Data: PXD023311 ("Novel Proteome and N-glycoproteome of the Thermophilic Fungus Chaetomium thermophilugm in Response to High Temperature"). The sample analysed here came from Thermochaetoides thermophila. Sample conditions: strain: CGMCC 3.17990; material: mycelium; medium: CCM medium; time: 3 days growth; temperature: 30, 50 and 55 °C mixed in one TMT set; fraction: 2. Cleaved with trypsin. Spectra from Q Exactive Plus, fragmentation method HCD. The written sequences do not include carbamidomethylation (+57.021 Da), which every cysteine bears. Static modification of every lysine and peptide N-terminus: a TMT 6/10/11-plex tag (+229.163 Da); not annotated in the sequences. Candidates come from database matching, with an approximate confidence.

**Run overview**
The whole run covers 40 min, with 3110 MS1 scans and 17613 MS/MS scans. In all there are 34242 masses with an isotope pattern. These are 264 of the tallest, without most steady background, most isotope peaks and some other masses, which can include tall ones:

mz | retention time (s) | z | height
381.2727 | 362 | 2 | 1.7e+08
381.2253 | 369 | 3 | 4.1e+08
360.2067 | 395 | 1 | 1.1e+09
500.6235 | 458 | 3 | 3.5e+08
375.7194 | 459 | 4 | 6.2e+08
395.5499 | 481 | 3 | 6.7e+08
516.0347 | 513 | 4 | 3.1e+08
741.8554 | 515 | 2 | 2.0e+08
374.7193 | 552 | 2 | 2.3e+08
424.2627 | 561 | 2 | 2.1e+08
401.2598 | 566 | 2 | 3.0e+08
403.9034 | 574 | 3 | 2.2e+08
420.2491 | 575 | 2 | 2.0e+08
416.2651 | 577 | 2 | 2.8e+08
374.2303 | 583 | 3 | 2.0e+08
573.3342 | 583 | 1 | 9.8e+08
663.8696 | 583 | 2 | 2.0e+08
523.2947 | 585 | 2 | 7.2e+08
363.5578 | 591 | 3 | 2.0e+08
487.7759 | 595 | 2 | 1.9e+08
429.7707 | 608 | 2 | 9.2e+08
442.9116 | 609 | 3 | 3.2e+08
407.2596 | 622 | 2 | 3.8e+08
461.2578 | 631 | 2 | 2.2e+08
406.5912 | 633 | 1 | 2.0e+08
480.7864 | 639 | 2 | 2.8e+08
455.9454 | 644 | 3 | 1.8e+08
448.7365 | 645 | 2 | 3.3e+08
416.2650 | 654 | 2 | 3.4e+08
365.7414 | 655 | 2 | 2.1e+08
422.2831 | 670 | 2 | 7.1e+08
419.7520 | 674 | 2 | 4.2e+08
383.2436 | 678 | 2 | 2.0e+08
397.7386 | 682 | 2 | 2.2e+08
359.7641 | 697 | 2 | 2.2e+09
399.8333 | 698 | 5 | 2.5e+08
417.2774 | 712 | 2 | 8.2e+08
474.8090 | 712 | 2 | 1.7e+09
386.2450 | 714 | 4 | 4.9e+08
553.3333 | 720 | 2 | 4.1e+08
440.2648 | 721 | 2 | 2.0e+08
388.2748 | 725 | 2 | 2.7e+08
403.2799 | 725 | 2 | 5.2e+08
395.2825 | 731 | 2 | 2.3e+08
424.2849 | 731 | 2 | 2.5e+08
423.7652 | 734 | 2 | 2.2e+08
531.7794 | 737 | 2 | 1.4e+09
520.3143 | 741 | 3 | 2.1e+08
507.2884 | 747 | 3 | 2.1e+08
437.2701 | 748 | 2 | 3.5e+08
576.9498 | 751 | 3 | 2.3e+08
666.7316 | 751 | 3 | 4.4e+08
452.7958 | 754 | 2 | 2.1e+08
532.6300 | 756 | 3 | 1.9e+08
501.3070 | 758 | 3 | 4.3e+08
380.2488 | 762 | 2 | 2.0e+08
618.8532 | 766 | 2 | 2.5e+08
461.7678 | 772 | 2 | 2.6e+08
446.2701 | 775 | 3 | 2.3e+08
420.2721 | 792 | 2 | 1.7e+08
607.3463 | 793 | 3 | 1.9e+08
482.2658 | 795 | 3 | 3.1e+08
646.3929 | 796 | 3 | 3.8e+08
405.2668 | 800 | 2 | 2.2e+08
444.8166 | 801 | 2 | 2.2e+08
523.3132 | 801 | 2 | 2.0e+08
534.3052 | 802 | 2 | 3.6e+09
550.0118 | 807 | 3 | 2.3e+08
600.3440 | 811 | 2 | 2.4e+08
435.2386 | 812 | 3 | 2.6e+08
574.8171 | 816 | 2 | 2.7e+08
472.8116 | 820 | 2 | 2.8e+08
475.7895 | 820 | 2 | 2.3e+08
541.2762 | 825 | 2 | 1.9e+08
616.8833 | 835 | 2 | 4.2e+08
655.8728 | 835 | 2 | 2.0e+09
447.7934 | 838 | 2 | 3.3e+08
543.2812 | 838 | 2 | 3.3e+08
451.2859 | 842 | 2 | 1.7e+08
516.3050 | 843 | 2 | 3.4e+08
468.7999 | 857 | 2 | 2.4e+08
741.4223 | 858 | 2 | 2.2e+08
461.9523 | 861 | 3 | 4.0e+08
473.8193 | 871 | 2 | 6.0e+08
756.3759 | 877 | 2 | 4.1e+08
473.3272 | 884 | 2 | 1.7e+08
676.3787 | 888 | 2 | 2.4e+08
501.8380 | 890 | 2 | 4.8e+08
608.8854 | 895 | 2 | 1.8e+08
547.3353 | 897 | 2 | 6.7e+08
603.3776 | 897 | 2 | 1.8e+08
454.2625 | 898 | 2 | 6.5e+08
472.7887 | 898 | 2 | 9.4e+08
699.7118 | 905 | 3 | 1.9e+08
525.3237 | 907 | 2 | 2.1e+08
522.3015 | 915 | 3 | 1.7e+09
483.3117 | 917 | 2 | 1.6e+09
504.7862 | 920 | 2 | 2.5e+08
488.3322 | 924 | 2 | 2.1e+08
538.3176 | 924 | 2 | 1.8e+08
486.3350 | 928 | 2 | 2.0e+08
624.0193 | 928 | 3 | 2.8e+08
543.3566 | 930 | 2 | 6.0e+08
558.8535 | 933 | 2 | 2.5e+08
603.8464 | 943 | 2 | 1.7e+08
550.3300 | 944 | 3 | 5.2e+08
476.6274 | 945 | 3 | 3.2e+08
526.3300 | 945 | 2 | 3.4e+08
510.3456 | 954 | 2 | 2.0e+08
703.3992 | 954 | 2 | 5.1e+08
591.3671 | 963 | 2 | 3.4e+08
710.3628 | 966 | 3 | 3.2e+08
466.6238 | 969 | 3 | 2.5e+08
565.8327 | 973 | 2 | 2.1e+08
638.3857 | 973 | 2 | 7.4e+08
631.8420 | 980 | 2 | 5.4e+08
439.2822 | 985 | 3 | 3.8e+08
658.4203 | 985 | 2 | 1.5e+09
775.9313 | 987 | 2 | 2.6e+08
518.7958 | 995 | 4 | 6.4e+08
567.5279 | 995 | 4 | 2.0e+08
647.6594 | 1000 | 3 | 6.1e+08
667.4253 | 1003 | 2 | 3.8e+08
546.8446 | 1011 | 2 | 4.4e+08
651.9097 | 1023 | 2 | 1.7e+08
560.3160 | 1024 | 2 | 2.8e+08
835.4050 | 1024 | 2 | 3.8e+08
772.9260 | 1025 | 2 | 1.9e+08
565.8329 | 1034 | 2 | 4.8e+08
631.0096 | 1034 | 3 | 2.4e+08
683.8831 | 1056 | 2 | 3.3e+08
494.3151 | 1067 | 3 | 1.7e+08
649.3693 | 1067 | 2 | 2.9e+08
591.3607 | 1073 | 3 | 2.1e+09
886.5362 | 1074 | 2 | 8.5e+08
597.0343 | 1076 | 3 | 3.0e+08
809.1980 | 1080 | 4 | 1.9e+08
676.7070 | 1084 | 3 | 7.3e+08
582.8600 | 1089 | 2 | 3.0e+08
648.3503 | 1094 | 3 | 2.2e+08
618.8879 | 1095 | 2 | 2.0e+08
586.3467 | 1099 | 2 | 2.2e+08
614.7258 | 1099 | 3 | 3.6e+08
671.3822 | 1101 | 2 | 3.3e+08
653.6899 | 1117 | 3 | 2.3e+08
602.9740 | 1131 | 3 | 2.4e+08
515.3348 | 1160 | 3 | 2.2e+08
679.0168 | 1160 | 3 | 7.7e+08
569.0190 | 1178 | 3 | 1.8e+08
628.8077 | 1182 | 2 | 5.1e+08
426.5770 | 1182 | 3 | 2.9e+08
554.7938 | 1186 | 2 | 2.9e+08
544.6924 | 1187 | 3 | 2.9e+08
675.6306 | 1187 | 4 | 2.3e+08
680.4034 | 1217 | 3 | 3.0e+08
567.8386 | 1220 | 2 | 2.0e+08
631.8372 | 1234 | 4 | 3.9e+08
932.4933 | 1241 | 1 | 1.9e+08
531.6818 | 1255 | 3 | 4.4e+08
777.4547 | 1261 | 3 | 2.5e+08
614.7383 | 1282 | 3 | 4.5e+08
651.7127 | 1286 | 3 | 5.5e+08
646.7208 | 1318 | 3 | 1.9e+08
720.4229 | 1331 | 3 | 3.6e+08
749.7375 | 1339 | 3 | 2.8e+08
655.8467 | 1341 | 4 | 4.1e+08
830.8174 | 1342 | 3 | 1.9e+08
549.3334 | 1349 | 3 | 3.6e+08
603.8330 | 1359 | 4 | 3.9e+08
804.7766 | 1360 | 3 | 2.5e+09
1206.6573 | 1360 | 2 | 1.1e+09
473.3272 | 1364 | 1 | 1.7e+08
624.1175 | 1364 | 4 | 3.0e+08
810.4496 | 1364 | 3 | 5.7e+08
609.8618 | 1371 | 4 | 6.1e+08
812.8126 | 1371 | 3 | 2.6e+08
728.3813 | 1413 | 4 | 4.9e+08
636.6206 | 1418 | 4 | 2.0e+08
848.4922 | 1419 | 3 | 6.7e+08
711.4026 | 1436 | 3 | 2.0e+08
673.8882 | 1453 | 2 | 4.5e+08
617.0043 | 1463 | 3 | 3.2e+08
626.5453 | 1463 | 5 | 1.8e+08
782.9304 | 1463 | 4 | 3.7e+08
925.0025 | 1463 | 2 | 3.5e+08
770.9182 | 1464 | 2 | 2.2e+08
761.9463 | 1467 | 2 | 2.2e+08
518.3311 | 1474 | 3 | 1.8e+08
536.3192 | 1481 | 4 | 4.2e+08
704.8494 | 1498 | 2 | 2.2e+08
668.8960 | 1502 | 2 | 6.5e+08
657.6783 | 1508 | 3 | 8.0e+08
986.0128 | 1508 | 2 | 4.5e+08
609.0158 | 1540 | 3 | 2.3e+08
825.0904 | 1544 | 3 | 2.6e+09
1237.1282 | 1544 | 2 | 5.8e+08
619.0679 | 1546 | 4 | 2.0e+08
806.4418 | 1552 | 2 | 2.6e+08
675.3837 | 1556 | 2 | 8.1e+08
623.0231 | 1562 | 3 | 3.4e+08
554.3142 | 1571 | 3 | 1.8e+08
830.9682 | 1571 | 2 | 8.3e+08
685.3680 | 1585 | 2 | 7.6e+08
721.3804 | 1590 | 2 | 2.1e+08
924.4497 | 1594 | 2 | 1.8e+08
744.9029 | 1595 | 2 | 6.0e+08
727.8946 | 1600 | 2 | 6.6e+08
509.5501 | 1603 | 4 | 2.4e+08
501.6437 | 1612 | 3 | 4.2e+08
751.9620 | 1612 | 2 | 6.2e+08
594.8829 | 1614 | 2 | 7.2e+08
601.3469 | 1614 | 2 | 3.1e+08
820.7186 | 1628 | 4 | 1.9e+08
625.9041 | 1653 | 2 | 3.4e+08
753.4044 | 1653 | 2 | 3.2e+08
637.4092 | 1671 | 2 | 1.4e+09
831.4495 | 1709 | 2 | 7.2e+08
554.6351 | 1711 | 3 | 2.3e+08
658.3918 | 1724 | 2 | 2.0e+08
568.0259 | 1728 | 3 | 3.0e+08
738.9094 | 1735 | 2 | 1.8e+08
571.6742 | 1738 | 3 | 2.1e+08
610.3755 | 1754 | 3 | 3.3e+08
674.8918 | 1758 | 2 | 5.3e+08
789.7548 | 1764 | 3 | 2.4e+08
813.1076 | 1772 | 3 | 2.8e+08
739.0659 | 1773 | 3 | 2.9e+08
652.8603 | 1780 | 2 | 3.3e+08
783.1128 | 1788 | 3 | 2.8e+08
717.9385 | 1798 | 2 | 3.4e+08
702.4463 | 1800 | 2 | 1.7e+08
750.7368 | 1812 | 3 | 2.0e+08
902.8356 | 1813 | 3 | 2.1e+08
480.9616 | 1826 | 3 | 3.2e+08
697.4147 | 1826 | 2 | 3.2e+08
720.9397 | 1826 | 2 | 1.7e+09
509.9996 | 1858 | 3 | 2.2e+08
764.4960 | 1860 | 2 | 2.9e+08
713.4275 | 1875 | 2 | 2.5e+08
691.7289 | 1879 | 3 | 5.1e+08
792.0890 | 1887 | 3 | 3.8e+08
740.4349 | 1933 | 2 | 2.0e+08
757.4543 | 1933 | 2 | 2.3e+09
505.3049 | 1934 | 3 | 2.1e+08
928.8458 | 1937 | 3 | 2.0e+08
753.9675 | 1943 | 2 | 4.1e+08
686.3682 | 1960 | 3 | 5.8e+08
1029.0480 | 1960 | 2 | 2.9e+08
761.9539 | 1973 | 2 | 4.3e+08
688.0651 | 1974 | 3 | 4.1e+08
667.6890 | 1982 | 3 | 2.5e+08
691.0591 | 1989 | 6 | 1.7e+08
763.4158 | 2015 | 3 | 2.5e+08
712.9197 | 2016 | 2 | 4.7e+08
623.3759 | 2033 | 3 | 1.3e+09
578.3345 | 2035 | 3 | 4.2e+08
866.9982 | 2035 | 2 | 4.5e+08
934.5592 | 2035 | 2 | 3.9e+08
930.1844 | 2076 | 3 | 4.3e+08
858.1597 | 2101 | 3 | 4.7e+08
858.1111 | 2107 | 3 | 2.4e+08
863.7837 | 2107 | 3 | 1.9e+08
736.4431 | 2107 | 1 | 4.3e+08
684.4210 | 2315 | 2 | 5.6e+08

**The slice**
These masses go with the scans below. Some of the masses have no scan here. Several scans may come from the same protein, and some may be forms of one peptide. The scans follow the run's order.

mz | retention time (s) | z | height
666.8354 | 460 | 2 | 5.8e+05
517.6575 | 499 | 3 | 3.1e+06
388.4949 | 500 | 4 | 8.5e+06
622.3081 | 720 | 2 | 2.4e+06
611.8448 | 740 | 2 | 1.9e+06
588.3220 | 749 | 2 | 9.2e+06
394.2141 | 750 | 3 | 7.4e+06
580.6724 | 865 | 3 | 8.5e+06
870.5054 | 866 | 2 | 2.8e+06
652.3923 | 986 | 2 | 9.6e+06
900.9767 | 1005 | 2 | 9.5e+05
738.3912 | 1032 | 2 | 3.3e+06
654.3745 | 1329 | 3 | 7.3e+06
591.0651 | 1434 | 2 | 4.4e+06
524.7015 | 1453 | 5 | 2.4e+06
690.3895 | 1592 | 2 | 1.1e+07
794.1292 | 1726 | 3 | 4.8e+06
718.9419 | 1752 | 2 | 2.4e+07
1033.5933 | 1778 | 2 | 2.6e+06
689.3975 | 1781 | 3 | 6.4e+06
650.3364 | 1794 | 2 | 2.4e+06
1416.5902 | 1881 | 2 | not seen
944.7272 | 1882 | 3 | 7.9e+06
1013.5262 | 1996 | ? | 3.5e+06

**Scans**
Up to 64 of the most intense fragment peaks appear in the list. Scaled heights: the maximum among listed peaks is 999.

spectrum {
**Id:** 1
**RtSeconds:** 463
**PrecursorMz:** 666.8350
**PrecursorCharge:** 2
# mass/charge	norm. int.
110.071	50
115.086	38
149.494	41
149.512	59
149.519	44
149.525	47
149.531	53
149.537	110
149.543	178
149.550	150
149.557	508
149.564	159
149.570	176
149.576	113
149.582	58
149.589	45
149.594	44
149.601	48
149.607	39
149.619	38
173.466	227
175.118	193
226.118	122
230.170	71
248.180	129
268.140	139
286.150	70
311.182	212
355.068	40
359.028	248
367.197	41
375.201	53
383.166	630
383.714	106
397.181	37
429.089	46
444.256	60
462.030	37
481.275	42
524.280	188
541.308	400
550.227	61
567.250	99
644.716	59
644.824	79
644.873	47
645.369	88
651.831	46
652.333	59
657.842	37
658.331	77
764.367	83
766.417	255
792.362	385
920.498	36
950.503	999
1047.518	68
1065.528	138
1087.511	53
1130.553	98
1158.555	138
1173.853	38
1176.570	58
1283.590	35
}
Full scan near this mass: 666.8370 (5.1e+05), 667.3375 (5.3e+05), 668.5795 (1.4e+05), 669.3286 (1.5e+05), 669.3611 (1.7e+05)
Candidates: no confident match

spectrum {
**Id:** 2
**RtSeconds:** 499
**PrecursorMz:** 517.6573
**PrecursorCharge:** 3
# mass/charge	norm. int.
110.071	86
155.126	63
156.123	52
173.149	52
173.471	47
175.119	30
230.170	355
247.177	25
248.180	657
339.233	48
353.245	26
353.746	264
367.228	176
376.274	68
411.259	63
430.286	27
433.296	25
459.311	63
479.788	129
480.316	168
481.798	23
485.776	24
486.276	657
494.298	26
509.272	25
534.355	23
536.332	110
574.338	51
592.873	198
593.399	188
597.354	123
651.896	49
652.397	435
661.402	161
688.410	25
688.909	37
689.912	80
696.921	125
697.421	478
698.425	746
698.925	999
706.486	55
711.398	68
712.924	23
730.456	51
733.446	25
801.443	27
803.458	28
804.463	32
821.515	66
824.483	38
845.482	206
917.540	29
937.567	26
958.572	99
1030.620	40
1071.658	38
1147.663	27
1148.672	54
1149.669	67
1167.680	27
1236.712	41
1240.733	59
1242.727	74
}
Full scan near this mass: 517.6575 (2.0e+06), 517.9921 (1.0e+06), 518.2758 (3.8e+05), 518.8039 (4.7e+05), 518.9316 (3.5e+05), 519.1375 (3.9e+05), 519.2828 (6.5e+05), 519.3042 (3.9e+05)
Candidates: {"HLLINTIALASR": "90%"}
Source protein: Uncharacterized protein (CTHT_0003960, G0RZS0, Chaetomium thermophilum)
Assignments: {"110.07": "immonium H", "175.12": "y1", "230.17": "whole tag", "339.23": "a1", "353.75": "b4(2+)", "367.23": "b1", "479.79": "y9(2+)", "480.32": "b2", "536.33": "y10(2+)", "592.87": "y11(2+)", "593.40": "b3", "706.49": "b4", "845.48": "y8", "958.57": "y9", "1071.66": "y10"}

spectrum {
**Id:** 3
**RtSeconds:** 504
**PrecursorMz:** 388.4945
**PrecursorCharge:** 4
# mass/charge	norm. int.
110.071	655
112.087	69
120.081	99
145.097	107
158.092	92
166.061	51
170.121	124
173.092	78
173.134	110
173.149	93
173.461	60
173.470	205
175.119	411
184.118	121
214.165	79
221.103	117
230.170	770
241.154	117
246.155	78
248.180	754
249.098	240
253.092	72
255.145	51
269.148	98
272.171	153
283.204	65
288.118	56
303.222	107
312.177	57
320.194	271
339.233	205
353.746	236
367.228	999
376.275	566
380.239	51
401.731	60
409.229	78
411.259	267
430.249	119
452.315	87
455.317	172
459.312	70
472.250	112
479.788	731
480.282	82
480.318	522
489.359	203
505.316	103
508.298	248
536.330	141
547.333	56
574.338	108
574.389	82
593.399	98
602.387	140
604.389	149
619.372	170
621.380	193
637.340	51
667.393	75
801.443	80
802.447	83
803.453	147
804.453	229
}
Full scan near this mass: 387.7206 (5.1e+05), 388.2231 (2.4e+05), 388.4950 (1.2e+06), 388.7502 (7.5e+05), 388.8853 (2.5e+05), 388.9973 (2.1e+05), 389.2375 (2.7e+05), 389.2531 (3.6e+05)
The same neutral mass as scan 2, in a different charge state and at about the same time. The peaks in common include that scan's b1, b2, b3, b4(2+), y1, y9(2+) and y10(2+).
Candidates: {"HLLINTIALASR": "90%"}
Source protein: Uncharacterized protein (CTHT_0003960, G0RZS0, Chaetomium thermophilum)
Assignments: {"110.07": "immonium H", "112.09": "immonium R-NH3", "158.09": "y1-NH3", "175.12": "y1", "184.12": "b1(2+)", "230.17": "whole tag", "339.23": "a1", "353.75": "b4(2+)", "367.23": "b1", "452.32": "a2", "479.79": "y9(2+)", "480.32": "b2", "536.33": "y10(2+)", "593.40": "b3"}

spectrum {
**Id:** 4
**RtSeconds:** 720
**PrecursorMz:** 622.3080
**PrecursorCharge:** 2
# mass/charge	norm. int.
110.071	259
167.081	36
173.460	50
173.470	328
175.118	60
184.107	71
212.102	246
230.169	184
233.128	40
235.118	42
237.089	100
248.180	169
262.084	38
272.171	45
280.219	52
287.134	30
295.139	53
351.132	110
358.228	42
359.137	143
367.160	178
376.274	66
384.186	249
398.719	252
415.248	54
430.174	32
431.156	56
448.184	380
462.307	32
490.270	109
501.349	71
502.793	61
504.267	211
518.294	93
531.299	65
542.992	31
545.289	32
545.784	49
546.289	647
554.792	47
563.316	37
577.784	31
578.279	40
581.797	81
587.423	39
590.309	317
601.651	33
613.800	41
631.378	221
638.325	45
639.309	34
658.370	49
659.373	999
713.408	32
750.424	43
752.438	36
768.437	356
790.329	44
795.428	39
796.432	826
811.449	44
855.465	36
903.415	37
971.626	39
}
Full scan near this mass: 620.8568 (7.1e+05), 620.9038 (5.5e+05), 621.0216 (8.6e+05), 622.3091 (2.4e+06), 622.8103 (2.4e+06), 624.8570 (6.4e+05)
Candidates: {"GAGMIHPNM[Oxidation]A": "99%"}
Source protein: Arginine biosynthesis bifunctional protein ArgJ, mitochondrial (CTHT_0066530, G0SGJ3, Chaetomium thermophilum)
Assignments: {"110.07": "immonium H", "184.11": "int PN-CO", "212.10": "int PN", "230.17": "whole tag", "235.12": "int HP", "237.09": "y2", "262.08": "int NM[Oxidation]", "287.13": "y3-CH4SO", "351.13": "y3", "358.23": "b2", "359.14": "int PNM[Oxidation]", "384.19": "y4-CH4SO", "398.72": "b6(2+)", "415.25": "b3", "430.17": "y4-H2O", "431.16": "y4-NH3", "448.18": "y4", "504.27": "b8(2+)", "518.29": "a4", "546.29": "b4", "577.78": "b9(2+)", "590.31": "parent-CH4SO(2+)", "613.80": "parent-NH3(2+)", "631.38": "a5", "659.37": "b5", "768.44": "a6", "796.43": "b6"}

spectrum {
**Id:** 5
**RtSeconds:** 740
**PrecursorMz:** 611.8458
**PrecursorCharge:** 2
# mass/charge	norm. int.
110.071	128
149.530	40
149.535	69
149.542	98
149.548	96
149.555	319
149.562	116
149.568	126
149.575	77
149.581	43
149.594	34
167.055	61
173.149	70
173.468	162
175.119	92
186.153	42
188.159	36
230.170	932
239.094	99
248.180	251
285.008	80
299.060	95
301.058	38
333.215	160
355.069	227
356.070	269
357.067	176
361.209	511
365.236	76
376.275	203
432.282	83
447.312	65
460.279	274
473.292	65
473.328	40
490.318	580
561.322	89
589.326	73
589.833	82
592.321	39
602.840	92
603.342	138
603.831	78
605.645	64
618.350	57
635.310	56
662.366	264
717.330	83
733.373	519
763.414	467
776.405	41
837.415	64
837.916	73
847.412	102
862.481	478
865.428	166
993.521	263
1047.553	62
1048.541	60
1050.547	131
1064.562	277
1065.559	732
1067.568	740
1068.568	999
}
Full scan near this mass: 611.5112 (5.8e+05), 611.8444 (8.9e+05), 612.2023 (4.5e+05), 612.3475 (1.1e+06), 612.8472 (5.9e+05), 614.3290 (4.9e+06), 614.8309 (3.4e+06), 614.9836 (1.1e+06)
Candidates: {"MVTGDNK": "99%"}
Source protein: Calcium-transporting ATPase (CTHT_0042900, G0SAN4, Chaetomium thermophilum)
Assignments: {"230.17": "whole tag", "333.22": "a1", "361.21": "b1", "376.28": "y1", "432.28": "a2", "460.28": "b2", "473.29": "y2-NH3", "490.32": "y2", "561.32": "b3", "602.84": "parent-H2O(2+)", "603.34": "parent-H2O(2+) 13C", "618.35": "b4", "662.37": "y4", "733.37": "b5", "763.41": "y5", "847.41": "b6", "862.48": "y6"}

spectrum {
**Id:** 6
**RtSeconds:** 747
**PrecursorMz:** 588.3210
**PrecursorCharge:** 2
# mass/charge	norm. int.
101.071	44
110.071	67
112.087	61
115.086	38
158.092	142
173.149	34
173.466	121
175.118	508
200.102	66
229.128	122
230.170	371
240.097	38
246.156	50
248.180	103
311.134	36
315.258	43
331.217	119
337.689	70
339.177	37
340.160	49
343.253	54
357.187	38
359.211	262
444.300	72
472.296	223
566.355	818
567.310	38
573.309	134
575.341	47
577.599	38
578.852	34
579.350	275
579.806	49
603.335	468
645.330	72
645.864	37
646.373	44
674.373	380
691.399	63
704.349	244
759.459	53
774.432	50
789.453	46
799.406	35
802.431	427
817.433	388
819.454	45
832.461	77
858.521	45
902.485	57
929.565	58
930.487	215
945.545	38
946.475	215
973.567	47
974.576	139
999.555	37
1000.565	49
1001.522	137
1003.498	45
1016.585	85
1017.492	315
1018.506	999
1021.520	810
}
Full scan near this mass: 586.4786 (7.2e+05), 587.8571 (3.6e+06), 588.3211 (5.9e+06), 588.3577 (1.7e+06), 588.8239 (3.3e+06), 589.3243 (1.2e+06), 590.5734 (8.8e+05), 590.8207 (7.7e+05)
Candidates: {"ELMAQQAR": "99%"}
Source protein: Phosphotransferase-like protein (CTHT_0056520, G0SCA4, Chaetomium thermophilum)
Assignments: {"101.07": "immonium Q", "112.09": "immonium R-NH3", "158.09": "y1-NH3", "175.12": "y1", "200.10": "int AQ", "229.13": "y2-NH3", "230.17": "whole tag", "246.16": "y2", "331.22": "a1", "357.19": "y3-NH3", "359.21": "b1", "444.30": "a2", "472.30": "b2", "573.31": "y5", "575.34": "a3", "579.81": "parent-NH3(2+)", "603.34": "b3", "674.37": "b4", "704.35": "y6", "774.43": "a5", "802.43": "b5", "817.43": "y7", "930.49": "b6", "1001.52": "b7"}

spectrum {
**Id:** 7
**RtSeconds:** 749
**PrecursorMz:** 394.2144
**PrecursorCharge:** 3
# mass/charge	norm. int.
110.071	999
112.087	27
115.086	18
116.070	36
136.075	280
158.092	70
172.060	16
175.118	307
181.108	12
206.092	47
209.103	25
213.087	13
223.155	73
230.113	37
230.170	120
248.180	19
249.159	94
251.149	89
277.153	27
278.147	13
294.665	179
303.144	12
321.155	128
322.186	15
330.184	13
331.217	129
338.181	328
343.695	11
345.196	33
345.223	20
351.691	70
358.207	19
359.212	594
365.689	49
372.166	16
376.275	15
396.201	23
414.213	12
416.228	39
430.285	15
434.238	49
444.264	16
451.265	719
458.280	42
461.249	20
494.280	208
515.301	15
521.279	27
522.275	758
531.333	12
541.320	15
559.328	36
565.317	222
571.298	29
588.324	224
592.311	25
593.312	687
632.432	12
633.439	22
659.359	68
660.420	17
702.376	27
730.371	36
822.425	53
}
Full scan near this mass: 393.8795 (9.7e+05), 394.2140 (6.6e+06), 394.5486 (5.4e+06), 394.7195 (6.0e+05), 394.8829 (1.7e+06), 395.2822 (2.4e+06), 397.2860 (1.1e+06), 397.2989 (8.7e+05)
Candidates: {"EYAHLYR": "99%"}
Source protein: Putative voltage-gated protein (CTHT_0063760, G0SEH4, Chaetomium thermophilum)
Assignments: {"110.07": "immonium H", "112.09": "immonium R-NH3", "136.08": "immonium Y", "158.09": "y1-NH3", "175.12": "y1", "181.11": "int AH-CO", "209.10": "int AH", "223.16": "int HL-CO", "230.17": "whole tag", "249.16": "int LY-CO", "251.15": "int HL", "277.15": "int LY", "294.67": "y4(2+)", "321.16": "y2-NH3", "322.19": "int AHL", "330.18": "y5(2+)", "331.22": "a1", "338.18": "y2", "359.21": "b1", "365.69": "b4(2+)", "372.17": "int YAH", "414.21": "int HLY", "434.24": "y3-NH3", "451.27": "y3", "494.28": "a2", "522.28": "b2", "565.32": "a3", "571.30": "y4-NH3", "588.32": "y4", "593.31": "b3", "659.36": "y5", "702.38": "a4", "730.37": "b4", "822.43": "y6"}

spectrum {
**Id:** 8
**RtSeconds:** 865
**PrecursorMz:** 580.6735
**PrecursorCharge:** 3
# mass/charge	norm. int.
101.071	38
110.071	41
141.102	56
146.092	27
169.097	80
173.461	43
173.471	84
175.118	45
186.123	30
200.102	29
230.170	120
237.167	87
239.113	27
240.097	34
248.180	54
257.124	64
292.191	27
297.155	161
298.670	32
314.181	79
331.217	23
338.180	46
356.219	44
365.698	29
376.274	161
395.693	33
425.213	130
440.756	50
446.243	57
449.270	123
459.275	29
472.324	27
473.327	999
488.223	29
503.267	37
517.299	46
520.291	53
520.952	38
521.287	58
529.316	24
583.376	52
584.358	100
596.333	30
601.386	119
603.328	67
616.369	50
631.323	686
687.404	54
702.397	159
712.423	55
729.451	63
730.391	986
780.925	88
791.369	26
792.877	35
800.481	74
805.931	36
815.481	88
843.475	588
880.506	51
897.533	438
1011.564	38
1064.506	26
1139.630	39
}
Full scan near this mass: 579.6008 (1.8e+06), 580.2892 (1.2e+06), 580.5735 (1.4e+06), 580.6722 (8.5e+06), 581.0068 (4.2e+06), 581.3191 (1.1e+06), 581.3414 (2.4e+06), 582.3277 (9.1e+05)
Candidates: {"TDGQVIPAQQPK": "99%"}
Source protein: non-specific serine/threonine protein kinase (CTHT_0044110, G0S907, Chaetomium thermophilum)
Assignments: {"101.07": "immonium Q", "141.10": "int PA-CO", "169.10": "int PA", "200.10": "int AQ", "230.17": "whole tag", "237.17": "y2(2+)", "257.12": "int QQ", "297.16": "int PAQ", "331.22": "b1", "376.27": "y1", "425.21": "int PAQQ", "440.76": "y6-NH3(2+)", "446.24": "b2", "449.27": "y6(2+)", "473.33": "y2", "503.27": "b3", "583.38": "y3-H2O", "584.36": "y3-NH3", "601.39": "y3", "603.33": "a4", "631.32": "b4", "702.40": "a5", "712.42": "y4-NH3", "729.45": "y4", "730.39": "b5", "800.48": "y5", "815.48": "a6", "843.48": "b6", "880.51": "y6-NH3", "897.53": "y6", "1011.56": "b8", "1139.63": "b9"}

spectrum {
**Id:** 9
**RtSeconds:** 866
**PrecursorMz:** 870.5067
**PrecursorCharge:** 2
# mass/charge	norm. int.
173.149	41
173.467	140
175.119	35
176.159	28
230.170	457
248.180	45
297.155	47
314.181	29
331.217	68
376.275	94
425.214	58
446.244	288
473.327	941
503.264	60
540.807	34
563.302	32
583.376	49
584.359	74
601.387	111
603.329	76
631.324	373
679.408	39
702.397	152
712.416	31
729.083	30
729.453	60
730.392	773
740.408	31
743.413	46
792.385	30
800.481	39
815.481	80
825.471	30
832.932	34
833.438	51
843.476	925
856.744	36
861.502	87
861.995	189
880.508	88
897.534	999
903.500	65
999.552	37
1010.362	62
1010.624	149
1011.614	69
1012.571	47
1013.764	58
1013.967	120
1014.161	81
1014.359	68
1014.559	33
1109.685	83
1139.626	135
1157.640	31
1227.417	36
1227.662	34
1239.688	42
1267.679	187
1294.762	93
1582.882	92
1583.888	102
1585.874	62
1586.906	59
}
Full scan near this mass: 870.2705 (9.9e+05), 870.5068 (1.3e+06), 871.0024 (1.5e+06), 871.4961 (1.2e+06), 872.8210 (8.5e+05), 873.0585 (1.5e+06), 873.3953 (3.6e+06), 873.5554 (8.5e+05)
The same neutral mass as scan 8, at another charge and at about the same time. Recurring here: scan 8's b5, b6, b9, y1, y2, y3, y5 and y6.
Candidates: {"TDGQVIPAQQPK": "99%"}
Source protein: non-specific serine/threonine protein kinase (CTHT_0044110, G0S907, Chaetomium thermophilum)
Assignments: {"230.17": "whole tag", "297.16": "int PAQ", "331.22": "b1", "376.28": "y1", "425.21": "int PAQQ", "446.24": "b2", "473.33": "y2", "503.26": "b3", "583.38": "y3-H2O", "584.36": "y3-NH3", "601.39": "y3", "603.33": "a4", "631.32": "b4", "702.40": "a5", "712.42": "y4-NH3", "730.39": "b5", "800.48": "y5", "815.48": "a6", "825.47": "b6-H2O", "843.48": "b6", "861.50": "parent-H2O(2+)", "862.00": "parent-NH3(2+)", "880.51": "y6-NH3", "897.53": "y6", "1010.62": "y7", "1109.69": "y8", "1139.63": "b9", "1239.69": "a10", "1267.68": "b10", "1294.76": "y10"}

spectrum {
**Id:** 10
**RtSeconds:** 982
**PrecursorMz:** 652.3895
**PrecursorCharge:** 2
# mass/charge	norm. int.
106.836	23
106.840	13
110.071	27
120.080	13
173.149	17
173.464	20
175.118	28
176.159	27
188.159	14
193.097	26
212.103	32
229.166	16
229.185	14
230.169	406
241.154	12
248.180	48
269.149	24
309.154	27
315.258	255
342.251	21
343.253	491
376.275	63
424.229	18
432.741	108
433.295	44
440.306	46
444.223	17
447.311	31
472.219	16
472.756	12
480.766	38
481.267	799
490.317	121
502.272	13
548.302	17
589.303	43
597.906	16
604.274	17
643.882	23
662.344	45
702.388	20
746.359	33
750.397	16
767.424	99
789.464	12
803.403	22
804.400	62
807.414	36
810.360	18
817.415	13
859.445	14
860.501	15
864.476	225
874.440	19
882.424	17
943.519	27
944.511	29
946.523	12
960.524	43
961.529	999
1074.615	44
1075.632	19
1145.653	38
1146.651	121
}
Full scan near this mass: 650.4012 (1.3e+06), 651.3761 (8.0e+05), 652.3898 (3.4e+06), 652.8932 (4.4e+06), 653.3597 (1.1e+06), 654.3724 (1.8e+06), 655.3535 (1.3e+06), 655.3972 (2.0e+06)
Candidates: {"LPPNYGGK": "90%"}
Source protein: Phosphatidylinositol transfer protein SFH5 (CTHT_0000520, G0RXV4, Chaetomium thermophilum)
Assignments: {"212.10": "int PN", "230.17": "whole tag", "309.15": "int PPN", "315.26": "a1", "343.25": "b1", "376.28": "y1", "424.23": "y6-NH3(2+)", "432.74": "y6(2+)", "433.30": "y2", "440.31": "b2", "472.22": "int PPNY", "472.76": "y7-NH3(2+)", "481.27": "y7(2+)", "490.32": "y3", "643.88": "parent-NH3(2+)", "750.40": "y5-NH3", "767.42": "y5", "864.48": "y6", "961.53": "y7"}

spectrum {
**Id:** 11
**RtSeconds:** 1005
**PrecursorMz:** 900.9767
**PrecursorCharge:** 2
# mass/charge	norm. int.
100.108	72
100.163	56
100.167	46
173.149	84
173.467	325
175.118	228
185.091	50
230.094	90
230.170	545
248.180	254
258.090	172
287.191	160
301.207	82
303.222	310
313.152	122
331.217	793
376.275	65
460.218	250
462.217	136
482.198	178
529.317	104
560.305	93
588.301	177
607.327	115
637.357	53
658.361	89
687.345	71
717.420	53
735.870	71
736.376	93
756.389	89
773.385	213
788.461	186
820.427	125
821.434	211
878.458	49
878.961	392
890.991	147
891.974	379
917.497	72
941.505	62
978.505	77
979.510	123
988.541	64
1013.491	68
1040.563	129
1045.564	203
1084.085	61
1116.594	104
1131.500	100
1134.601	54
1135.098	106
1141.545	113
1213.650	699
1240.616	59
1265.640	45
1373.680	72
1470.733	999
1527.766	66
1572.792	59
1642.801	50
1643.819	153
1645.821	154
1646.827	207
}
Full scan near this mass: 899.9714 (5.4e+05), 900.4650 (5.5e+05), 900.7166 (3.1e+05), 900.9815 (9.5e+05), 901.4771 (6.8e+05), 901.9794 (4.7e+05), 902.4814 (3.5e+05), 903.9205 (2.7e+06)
Candidates: {"TPCPAGAEAGVTTAIR": "99%"}
Source protein: Putative GTP binding protein (CTHT_0059920, G0SEW3, Chaetomium thermophilum)
Assignments: {"175.12": "y1", "230.09": "int PC-CO", "230.17": "whole tag", "258.09": "int PC", "303.22": "a1", "331.22": "b1", "560.31": "a3", "588.30": "b3", "607.33": "y13(2+)", "687.35": "y14(2+)", "717.42": "y7", "735.87": "y15(2+)", "736.38": "y15(2+) 13C", "756.39": "b5", "788.46": "y8", "891.97": "parent-H2O(2+)", "917.50": "y9", "988.54": "y10", "1013.49": "b8", "1045.56": "y11", "1116.59": "y12", "1141.55": "b10", "1213.65": "y13", "1240.62": "b11", "1373.68": "y14", "1470.73": "y15"}

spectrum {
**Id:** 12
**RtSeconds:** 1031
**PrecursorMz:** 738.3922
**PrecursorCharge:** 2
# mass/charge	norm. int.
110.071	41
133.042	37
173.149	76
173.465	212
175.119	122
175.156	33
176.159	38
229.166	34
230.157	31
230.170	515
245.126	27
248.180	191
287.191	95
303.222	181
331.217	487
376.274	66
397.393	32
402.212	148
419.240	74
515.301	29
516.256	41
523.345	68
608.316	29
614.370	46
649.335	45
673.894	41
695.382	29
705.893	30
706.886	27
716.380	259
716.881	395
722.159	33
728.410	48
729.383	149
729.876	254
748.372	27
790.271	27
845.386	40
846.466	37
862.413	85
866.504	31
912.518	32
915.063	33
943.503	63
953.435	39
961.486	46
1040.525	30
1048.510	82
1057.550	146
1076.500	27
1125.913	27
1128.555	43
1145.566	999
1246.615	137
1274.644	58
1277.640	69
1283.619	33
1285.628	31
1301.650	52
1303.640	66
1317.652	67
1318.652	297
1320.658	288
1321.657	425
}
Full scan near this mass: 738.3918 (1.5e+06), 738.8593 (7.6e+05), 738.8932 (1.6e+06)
Candidates: {"TPSVNTNNPFR": "99%"}
Source protein: Uncharacterized protein (CTHT_0017100, G0S2G0, Chaetomium thermophilum)
Assignments: {"175.12": "y1", "230.17": "whole tag", "245.13": "int PF", "303.22": "a1", "331.22": "b1", "402.21": "y3-NH3", "419.24": "y3", "515.30": "b3", "516.26": "y4-NH3", "614.37": "b4", "728.41": "b5", "729.38": "parent-H2O(2+)", "729.88": "parent-NH3(2+)", "748.37": "y6", "845.39": "y7-NH3", "862.41": "y7", "943.50": "b7", "961.49": "y8", "1040.53": "b8-NH3", "1048.51": "y9", "1057.55": "b8", "1145.57": "y10"}

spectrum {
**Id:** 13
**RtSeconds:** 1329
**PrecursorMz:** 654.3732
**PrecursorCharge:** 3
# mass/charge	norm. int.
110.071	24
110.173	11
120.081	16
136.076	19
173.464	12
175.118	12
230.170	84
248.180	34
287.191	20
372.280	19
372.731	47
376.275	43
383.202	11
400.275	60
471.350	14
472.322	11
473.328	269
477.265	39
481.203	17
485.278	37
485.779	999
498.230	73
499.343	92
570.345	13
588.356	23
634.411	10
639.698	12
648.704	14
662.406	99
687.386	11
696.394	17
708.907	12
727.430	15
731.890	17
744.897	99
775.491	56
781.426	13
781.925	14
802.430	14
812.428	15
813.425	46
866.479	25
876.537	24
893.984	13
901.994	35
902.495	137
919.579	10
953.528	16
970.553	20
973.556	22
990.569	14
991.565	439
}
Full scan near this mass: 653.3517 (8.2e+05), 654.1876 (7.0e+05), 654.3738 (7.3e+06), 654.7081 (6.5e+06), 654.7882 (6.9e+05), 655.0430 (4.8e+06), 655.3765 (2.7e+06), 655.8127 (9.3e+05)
Candidates: {"GLVYLTDPERDPK": "99%"}
Source protein: DMAP1-binding domain-containing protein (CTHT_0022200, G0S415, Chaetomium thermophilum)
Assignments: {"136.08": "immonium Y", "230.17": "whole tag", "287.19": "b1", "372.28": "a2", "372.73": "y4(2+)", "376.28": "y1", "383.20": "int PER", "400.28": "b2", "471.35": "a3", "473.33": "y2", "477.27": "y6-NH3(2+)", "485.78": "y6(2+)", "498.23": "int DPER", "499.34": "b3", "570.35": "y3-H2O", "588.36": "y3", "634.41": "a4", "648.70": "parent-NH3(3+)", "662.41": "b4", "687.39": "b10(2+)", "727.43": "y4-NH3", "731.89": "y10(2+)", "744.90": "b11(2+)", "775.49": "b5", "781.43": "y11(2+)", "781.93": "y11(2+) 13C", "876.54": "b6", "953.53": "y6-NH3", "970.55": "y6", "973.56": "b7-H2O", "991.57": "b7"}

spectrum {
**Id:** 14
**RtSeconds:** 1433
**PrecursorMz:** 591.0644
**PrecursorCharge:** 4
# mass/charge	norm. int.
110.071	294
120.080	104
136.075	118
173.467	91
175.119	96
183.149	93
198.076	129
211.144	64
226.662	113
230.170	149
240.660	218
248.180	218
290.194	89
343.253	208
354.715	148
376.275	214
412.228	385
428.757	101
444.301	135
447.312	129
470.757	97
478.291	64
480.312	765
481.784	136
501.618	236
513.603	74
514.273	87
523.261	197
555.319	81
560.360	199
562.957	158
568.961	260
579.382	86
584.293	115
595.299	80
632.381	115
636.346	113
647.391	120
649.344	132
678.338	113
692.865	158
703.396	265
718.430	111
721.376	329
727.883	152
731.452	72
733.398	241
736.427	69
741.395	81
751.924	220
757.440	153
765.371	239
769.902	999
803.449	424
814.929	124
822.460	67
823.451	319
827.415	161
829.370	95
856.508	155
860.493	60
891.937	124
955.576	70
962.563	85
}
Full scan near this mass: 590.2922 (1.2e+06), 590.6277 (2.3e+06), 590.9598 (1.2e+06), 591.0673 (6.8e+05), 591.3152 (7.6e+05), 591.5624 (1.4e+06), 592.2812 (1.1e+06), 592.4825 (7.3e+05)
Candidates: no peptide assigned

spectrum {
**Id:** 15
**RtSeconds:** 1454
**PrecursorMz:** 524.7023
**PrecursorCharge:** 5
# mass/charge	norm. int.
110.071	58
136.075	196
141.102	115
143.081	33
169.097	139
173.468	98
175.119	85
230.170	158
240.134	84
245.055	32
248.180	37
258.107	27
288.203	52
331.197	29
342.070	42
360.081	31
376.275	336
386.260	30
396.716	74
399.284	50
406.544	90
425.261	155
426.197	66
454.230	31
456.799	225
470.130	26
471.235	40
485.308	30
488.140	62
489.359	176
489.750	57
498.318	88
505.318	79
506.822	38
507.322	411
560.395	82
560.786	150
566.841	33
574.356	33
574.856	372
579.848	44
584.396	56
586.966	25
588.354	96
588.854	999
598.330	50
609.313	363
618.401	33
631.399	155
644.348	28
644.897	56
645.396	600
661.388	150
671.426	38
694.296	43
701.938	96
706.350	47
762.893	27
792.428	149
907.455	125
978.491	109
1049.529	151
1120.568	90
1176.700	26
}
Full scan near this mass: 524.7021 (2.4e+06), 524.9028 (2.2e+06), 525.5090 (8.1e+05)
Candidates: {"PLKDTYILPAAADMHVHLR": "99%"}
Source protein: dihydroorotase (CTHT_0063400, G0SED9, Chaetomium thermophilum)
Assignments: {"110.07": "immonium H", "136.08": "immonium Y", "141.10": "int PA-CO", "143.08": "int AA", "169.10": "int PA", "175.12": "y1", "230.17": "whole tag", "240.13": "int PAA", "258.11": "int AAD", "288.20": "y2", "331.20": "y5(2+)", "396.72": "y6(2+)", "399.28": "b3(2+)", "406.54": "y11(3+)", "425.26": "y3", "426.20": "int PAAAD", "454.23": "y7(2+)", "456.80": "b4(2+)", "489.75": "y8(2+)", "498.32": "b5-H2O(2+)", "507.32": "b5(2+)", "560.79": "y10(2+)", "579.85": "b6-H2O(2+)", "588.85": "b6(2+)", "609.31": "y11(2+)", "645.40": "b7(2+)", "661.39": "y5", "701.94": "b8(2+)", "792.43": "y6", "907.46": "y7", "978.49": "y8", "1049.53": "y9", "1120.57": "y10", "1176.70": "b6"}

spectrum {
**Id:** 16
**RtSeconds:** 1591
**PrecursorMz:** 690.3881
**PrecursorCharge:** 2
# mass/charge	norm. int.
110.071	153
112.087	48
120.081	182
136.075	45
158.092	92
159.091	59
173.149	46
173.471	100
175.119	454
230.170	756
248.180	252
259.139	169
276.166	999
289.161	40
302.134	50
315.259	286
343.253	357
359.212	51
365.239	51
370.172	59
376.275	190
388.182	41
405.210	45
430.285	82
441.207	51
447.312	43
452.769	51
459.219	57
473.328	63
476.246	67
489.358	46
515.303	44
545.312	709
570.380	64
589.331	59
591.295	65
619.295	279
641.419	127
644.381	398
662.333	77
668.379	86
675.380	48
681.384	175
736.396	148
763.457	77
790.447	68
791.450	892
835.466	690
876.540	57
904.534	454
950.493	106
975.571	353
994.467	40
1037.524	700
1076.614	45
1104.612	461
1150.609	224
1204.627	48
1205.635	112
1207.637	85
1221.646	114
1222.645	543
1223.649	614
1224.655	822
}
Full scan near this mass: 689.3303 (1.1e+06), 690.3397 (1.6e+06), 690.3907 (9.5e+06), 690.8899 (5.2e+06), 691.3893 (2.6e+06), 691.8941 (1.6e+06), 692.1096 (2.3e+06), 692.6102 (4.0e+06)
Candidates: {"ISDVFIAETR": "99%"}
Source protein: 116 kDa u5 small nuclear ribonucleoprotein component-like protein (CTHT_0054900, G0SBV2, Chaetomium thermophilum)
Assignments: {"112.09": "immonium R-NH3", "120.08": "immonium F", "158.09": "y1-NH3", "175.12": "y1", "230.17": "whole tag", "259.14": "y2-NH3", "276.17": "y2", "302.13": "int SDV", "315.26": "a1", "343.25": "b1", "388.18": "y3-NH3", "405.21": "y3", "430.29": "b2", "459.22": "y4-NH3", "476.25": "y4", "545.31": "b3", "589.33": "y5", "644.38": "b4", "681.38": "parent-H2O(2+)", "736.40": "y6", "763.46": "a5", "791.45": "b5", "835.47": "y7", "876.54": "a6", "904.53": "b6", "950.49": "y8", "975.57": "b7", "1037.52": "y9", "1076.61": "a8", "1104.61": "b8"}

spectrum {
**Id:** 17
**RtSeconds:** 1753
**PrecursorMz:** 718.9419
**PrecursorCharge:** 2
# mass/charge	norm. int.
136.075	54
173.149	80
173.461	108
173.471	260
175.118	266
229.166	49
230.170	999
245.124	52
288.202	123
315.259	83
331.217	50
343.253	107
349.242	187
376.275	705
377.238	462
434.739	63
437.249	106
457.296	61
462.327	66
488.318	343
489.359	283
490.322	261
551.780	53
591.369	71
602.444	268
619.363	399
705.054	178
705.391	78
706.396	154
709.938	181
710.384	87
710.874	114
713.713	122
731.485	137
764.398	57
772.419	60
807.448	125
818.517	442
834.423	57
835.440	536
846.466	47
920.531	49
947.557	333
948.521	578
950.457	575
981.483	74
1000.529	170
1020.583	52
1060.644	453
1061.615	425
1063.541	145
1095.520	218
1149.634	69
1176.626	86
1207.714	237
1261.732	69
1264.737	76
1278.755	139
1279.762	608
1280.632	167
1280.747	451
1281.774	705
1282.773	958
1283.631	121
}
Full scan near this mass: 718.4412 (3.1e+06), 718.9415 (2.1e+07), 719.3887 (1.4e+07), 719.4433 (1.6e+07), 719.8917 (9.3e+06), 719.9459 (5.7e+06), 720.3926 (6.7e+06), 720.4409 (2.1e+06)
Candidates: {"FLESELIK": "99%"}
Source protein: Glutamate carboxypeptidase-like protein (CTHT_0040340, G0S9Y6, Chaetomium thermophilum)
Assignments: {"230.17": "whole tag", "349.24": "a1", "376.28": "y1", "377.24": "b1", "462.33": "a2", "489.36": "y2", "490.32": "b2", "591.37": "a3", "602.44": "y3", "619.36": "b3", "706.40": "b4", "709.94": "parent-H2O(2+)", "731.49": "y4", "807.45": "a5", "818.52": "y5", "835.44": "b5", "920.53": "a6", "947.56": "y6", "948.52": "b6", "1060.64": "y7", "1061.62": "b7"}
Further peaks fit a co-eluting peptide: LNFCADLLSR, charge 2, m/z 719.39; its peaks: y1 175.12, b2 457.30, y4 488.32, b4 764.40, b6 950.46, y8 981.48, b7 1063.54, y9 1095.52, b8 1176.63

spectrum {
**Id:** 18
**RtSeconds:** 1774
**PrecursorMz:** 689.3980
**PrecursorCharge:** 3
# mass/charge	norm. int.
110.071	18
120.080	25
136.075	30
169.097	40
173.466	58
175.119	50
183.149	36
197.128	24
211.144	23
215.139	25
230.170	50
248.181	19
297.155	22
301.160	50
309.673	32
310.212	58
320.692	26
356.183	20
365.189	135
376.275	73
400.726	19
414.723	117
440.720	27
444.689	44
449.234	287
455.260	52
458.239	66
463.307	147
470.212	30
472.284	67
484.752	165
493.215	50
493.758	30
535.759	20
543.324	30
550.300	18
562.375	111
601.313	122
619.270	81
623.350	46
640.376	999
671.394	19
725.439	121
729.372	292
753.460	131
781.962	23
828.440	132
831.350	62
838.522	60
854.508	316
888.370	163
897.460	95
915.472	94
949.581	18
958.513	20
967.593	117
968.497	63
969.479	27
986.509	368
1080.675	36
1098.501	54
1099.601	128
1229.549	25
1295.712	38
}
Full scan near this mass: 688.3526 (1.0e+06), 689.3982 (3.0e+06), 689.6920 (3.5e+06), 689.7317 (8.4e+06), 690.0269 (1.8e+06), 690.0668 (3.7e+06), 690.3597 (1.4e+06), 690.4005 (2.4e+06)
Candidates: {"NQEQVSALLTLPAPISR": "99%"}
Source protein: Type 2C protein phosphatase-like protein (CTHT_0005940, G0RY99, Chaetomium thermophilum)
Assignments: {"169.10": "int PA", "175.12": "y1", "183.15": "int LP-CO", "197.13": "int LT-H2O", "211.14": "int LP", "215.14": "int LT", "230.17": "whole tag", "320.69": "y6(2+)", "455.26": "y4-NH3", "472.28": "y4", "543.32": "y5", "601.31": "b3", "623.35": "y6-NH3", "640.38": "y6", "729.37": "b4", "753.46": "y7", "828.44": "b5", "854.51": "y8", "897.46": "b6-H2O", "915.47": "b6", "949.58": "y9-H2O", "958.51": "a7", "967.59": "y9", "968.50": "b7-H2O", "969.48": "b7-NH3", "986.51": "b7", "1080.68": "y10", "1099.60": "b8", "1295.71": "b10-H2O"}

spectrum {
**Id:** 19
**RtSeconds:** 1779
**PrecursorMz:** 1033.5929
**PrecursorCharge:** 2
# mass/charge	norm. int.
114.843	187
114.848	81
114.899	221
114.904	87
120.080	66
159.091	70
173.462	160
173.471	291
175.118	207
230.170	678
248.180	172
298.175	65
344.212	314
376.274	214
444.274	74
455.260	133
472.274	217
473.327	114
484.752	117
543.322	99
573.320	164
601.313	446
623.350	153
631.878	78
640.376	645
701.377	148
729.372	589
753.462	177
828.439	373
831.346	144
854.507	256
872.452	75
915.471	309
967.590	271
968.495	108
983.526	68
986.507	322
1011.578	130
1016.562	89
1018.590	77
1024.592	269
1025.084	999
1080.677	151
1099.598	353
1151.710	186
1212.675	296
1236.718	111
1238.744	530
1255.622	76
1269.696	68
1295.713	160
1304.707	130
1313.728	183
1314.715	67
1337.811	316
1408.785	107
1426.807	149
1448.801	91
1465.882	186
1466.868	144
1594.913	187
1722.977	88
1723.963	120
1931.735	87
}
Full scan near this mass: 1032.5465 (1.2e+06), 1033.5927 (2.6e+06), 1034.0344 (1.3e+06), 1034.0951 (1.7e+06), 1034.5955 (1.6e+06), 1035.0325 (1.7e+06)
The same neutral mass as scan 18, at another charge and at about the same time. Shared peaks include scan 18's b8, y1, y5, y6, y7, y8, y9 and y10.
Candidates: {"NQEQVSALLTLPAPISR": "99%"}
Source protein: Type 2C protein phosphatase-like protein (CTHT_0005940, G0RY99, Chaetomium thermophilum)
Assignments: {"175.12": "y1", "230.17": "whole tag", "298.18": "int PIS", "344.21": "b1", "444.27": "a2", "455.26": "y4-NH3", "472.27": "b2", "543.32": "y5", "573.32": "a3", "601.31": "b3", "623.35": "y6-NH3", "640.38": "y6", "701.38": "a4", "729.37": "b4", "753.46": "y7", "828.44": "b5", "854.51": "y8", "915.47": "b6", "967.59": "y9", "968.50": "b7-H2O", "986.51": "b7", "1024.59": "parent-H2O(2+)", "1025.08": "parent-NH3(2+)", "1080.68": "y10", "1099.60": "b8", "1151.71": "y11", "1212.68": "b9", "1238.74": "y12", "1295.71": "b10-H2O", "1313.73": "b10", "1337.81": "y13", "1408.79": "b11-H2O", "1426.81": "b11", "1465.88": "y14", "1722.98": "y16"}

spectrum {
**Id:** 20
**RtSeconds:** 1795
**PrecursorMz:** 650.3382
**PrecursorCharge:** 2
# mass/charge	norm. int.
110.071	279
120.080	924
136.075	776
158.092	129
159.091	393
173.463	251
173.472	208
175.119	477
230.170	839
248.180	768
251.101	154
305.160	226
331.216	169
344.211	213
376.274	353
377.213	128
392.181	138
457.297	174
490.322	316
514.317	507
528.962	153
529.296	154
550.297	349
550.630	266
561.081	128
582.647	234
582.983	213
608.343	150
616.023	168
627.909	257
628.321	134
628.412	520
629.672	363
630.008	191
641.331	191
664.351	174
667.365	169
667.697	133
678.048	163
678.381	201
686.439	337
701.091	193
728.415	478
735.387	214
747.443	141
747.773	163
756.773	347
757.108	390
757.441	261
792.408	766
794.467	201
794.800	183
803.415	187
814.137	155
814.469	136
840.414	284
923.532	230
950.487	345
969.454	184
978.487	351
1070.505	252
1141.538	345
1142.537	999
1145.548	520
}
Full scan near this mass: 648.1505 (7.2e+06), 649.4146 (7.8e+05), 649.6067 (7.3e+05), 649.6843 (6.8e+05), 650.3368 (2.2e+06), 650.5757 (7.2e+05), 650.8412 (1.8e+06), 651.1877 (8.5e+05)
Candidates: {"TEGFAGWFR": "99%"}
Source protein: Putative mitochondrial carrier protein (CTHT_0032760, G0S599, Chaetomium thermophilum)
Assignments: {"120.08": "immonium F", "158.09": "y1-NH3", "159.09": "immonium W", "175.12": "y1", "230.17": "whole tag", "305.16": "y2-NH3", "331.22": "b1", "641.33": "parent-H2O(2+)", "664.35": "b4", "735.39": "b5", "792.41": "b6", "840.41": "y7", "950.49": "a7", "969.45": "y8", "978.49": "b7"}

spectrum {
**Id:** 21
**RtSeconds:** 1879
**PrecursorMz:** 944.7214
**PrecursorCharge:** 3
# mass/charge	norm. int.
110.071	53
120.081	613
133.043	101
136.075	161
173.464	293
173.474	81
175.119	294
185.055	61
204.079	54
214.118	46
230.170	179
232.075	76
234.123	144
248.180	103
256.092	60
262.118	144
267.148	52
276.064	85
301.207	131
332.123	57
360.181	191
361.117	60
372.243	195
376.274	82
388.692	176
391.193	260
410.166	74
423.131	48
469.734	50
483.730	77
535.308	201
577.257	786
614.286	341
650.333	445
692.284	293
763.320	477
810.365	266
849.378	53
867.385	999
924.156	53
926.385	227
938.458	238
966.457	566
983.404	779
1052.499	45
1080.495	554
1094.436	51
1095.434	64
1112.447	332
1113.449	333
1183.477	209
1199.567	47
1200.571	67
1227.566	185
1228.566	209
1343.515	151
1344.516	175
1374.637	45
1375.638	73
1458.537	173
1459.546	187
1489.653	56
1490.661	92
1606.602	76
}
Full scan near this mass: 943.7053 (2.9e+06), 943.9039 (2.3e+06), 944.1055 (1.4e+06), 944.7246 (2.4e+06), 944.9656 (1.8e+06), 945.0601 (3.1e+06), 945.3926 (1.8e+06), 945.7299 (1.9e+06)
Candidates: {"AAYDCGVNFFDCAEGYADGESER": "90%"}
Source protein: Putative voltage-gated protein (CTHT_0063760, G0SEH4, Chaetomium thermophilum)
Assignments: {"120.08": "immonium F", "133.04": "immonium C(cam)", "136.08": "immonium Y", "175.12": "y1", "204.08": "int CA-CO", "214.12": "int VN", "230.17": "whole tag", "232.08": "int CA", "234.12": "int NF-CO", "262.12": "int NF", "276.06": "int DC", "301.21": "b1", "361.12": "int CAE", "372.24": "b2", "391.19": "y3", "423.13": "int FDC", "535.31": "b3", "577.26": "y5", "650.33": "b4", "692.28": "y6", "763.32": "y7", "810.37": "b5", "849.38": "b6-H2O", "867.39": "b6", "926.39": "y8", "938.46": "a7", "966.46": "b7", "983.40": "y9", "1052.50": "a8", "1080.50": "b8", "1094.44": "y10-H2O", "1095.43": "y10-H2O 13C", "1112.45": "y10", "1113.45": "y10 13C", "1183.48": "y11", "1199.57": "a9", "1200.57": "a9 13C", "1227.57": "b9", "1228.57": "b9 13C", "1343.52": "y12", "1344.52": "y12 13C", "1374.64": "b10", "1375.64": "b10 13C", "1458.54": "y13", "1459.55": "y13 13C", "1489.65": "b11", "1490.66": "b11 13C"}

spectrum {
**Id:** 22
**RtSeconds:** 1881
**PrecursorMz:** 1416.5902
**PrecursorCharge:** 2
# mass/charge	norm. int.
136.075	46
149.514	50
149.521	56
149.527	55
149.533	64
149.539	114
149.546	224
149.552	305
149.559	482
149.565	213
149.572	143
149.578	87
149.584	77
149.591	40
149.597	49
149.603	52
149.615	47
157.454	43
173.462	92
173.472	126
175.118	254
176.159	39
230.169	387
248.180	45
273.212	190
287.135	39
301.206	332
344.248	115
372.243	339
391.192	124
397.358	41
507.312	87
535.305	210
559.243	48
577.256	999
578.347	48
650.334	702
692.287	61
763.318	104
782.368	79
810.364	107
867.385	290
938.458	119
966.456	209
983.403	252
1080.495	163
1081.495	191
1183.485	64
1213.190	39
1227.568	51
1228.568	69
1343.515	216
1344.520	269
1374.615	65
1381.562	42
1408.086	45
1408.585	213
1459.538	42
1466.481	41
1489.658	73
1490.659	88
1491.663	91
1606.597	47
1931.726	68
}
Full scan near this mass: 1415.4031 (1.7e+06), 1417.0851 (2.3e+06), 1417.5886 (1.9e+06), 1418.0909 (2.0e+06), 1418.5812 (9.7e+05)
Same neutral mass as scan 21, in a different charge state and at about the same time. The peaks in common include that scan's y1, y3, y5, y6, y7, y9, y11 and y12.
Candidates: {"AAYDCGVNFFDCAEGYADGESER": "99%"}
Source protein: Putative voltage-gated protein (CTHT_0063760, G0SEH4, Chaetomium thermophilum)
Assignments: {"136.08": "immonium Y", "175.12": "y1", "230.17": "whole tag", "273.21": "a1", "287.14": "y2-NH3", "301.21": "b1", "344.25": "a2", "372.24": "b2", "391.19": "y3", "507.31": "a3", "535.31": "b3", "559.24": "y5-H2O", "577.26": "y5", "650.33": "b4", "692.29": "y6", "763.32": "y7", "782.37": "a5", "810.36": "b5", "867.39": "b6", "938.46": "a7", "966.46": "b7", "983.40": "y9", "1080.50": "b8", "1081.50": "b8 13C", "1183.49": "y11", "1227.57": "b9", "1228.57": "b9 13C", "1343.52": "y12", "1344.52": "y12 13C", "1489.66": "b11", "1490.66": "b11 13C", "1491.66": "b11 13C2"}

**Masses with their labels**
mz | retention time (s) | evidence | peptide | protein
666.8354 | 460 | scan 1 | no label | -
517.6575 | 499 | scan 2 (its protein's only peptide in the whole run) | HLLINTIALASR | Uncharacterized protein (G0RZS0) (rests on one peptide)
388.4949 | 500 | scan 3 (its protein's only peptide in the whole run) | HLLINTIALASR | Uncharacterized protein (G0RZS0) (rests on one peptide)
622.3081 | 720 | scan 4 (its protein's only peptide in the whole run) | GAGMIHPNM[Oxidation]A | Arginine biosynthesis bifunctional protein ArgJ, mitochondrial (G0SGJ3) (rests on one peptide)
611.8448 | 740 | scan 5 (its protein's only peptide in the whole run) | MVTGDNK | Calcium-transporting ATPase (G0SAN4) (rests on one peptide)
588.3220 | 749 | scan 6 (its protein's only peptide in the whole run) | ELMAQQAR | Phosphotransferase-like protein (G0SCA4) (rests on one peptide)
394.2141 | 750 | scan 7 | EYAHLYR | Putative voltage-gated protein (G0SEH4)
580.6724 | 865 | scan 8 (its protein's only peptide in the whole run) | TDGQVIPAQQPK | non-specific serine/threonine protein kinase (G0S907) (rests on one peptide)
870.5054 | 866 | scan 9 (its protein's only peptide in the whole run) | TDGQVIPAQQPK | non-specific serine/threonine protein kinase (G0S907) (rests on one peptide)
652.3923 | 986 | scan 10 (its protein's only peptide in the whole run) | LPPNYGGK | Phosphatidylinositol transfer protein SFH5 (G0RXV4) (rests on one peptide)
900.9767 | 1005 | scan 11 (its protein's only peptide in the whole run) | TPCPAGAEAGVTTAIR | Putative GTP binding protein (G0SEW3) (rests on one peptide)
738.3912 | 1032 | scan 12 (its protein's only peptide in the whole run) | TPSVNTNNPFR | Uncharacterized protein (G0S2G0) (rests on one peptide)
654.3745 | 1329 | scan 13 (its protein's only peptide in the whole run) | GLVYLTDPERDPK | DMAP1-binding domain-containing protein (G0S415) (rests on one peptide)
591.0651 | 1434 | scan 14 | no label | -
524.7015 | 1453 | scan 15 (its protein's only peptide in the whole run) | PLKDTYILPAAADMHVHLR | dihydroorotase (G0SED9) (rests on one peptide)
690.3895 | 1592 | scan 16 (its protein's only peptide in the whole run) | ISDVFIAETR | 116 kDa u5 small nuclear ribonucleoprotein component-like protein (G0SBV2) (rests on one peptide)
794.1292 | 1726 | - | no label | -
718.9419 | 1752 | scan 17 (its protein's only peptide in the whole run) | FLESELIK | Glutamate carboxypeptidase-like protein (G0S9Y6) (rests on one peptide)
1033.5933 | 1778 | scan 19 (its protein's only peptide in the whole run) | NQEQVSALLTLPAPISR | Type 2C protein phosphatase-like protein (G0RY99) (rests on one peptide)
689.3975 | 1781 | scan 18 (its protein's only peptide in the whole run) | NQEQVSALLTLPAPISR | Type 2C protein phosphatase-like protein (G0RY99) (rests on one peptide)
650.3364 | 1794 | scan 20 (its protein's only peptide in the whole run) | TEGFAGWFR | Putative mitochondrial carrier protein (G0S599) (rests on one peptide)
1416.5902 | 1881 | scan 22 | AAYDCGVNFFDCAEGYADGESER | Putative voltage-gated protein (G0SEH4)
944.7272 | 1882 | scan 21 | AAYDCGVNFFDCAEGYADGESER | Putative voltage-gated protein (G0SEH4)
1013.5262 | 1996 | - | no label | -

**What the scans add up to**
- Scans 7, 21 and 22: 2 peptides of Putative voltage-gated protein (CTHT_0063760, G0SEH4, Chaetomium thermophilum). These scans cover residues 48-70 and 205-211 of its 347 residues.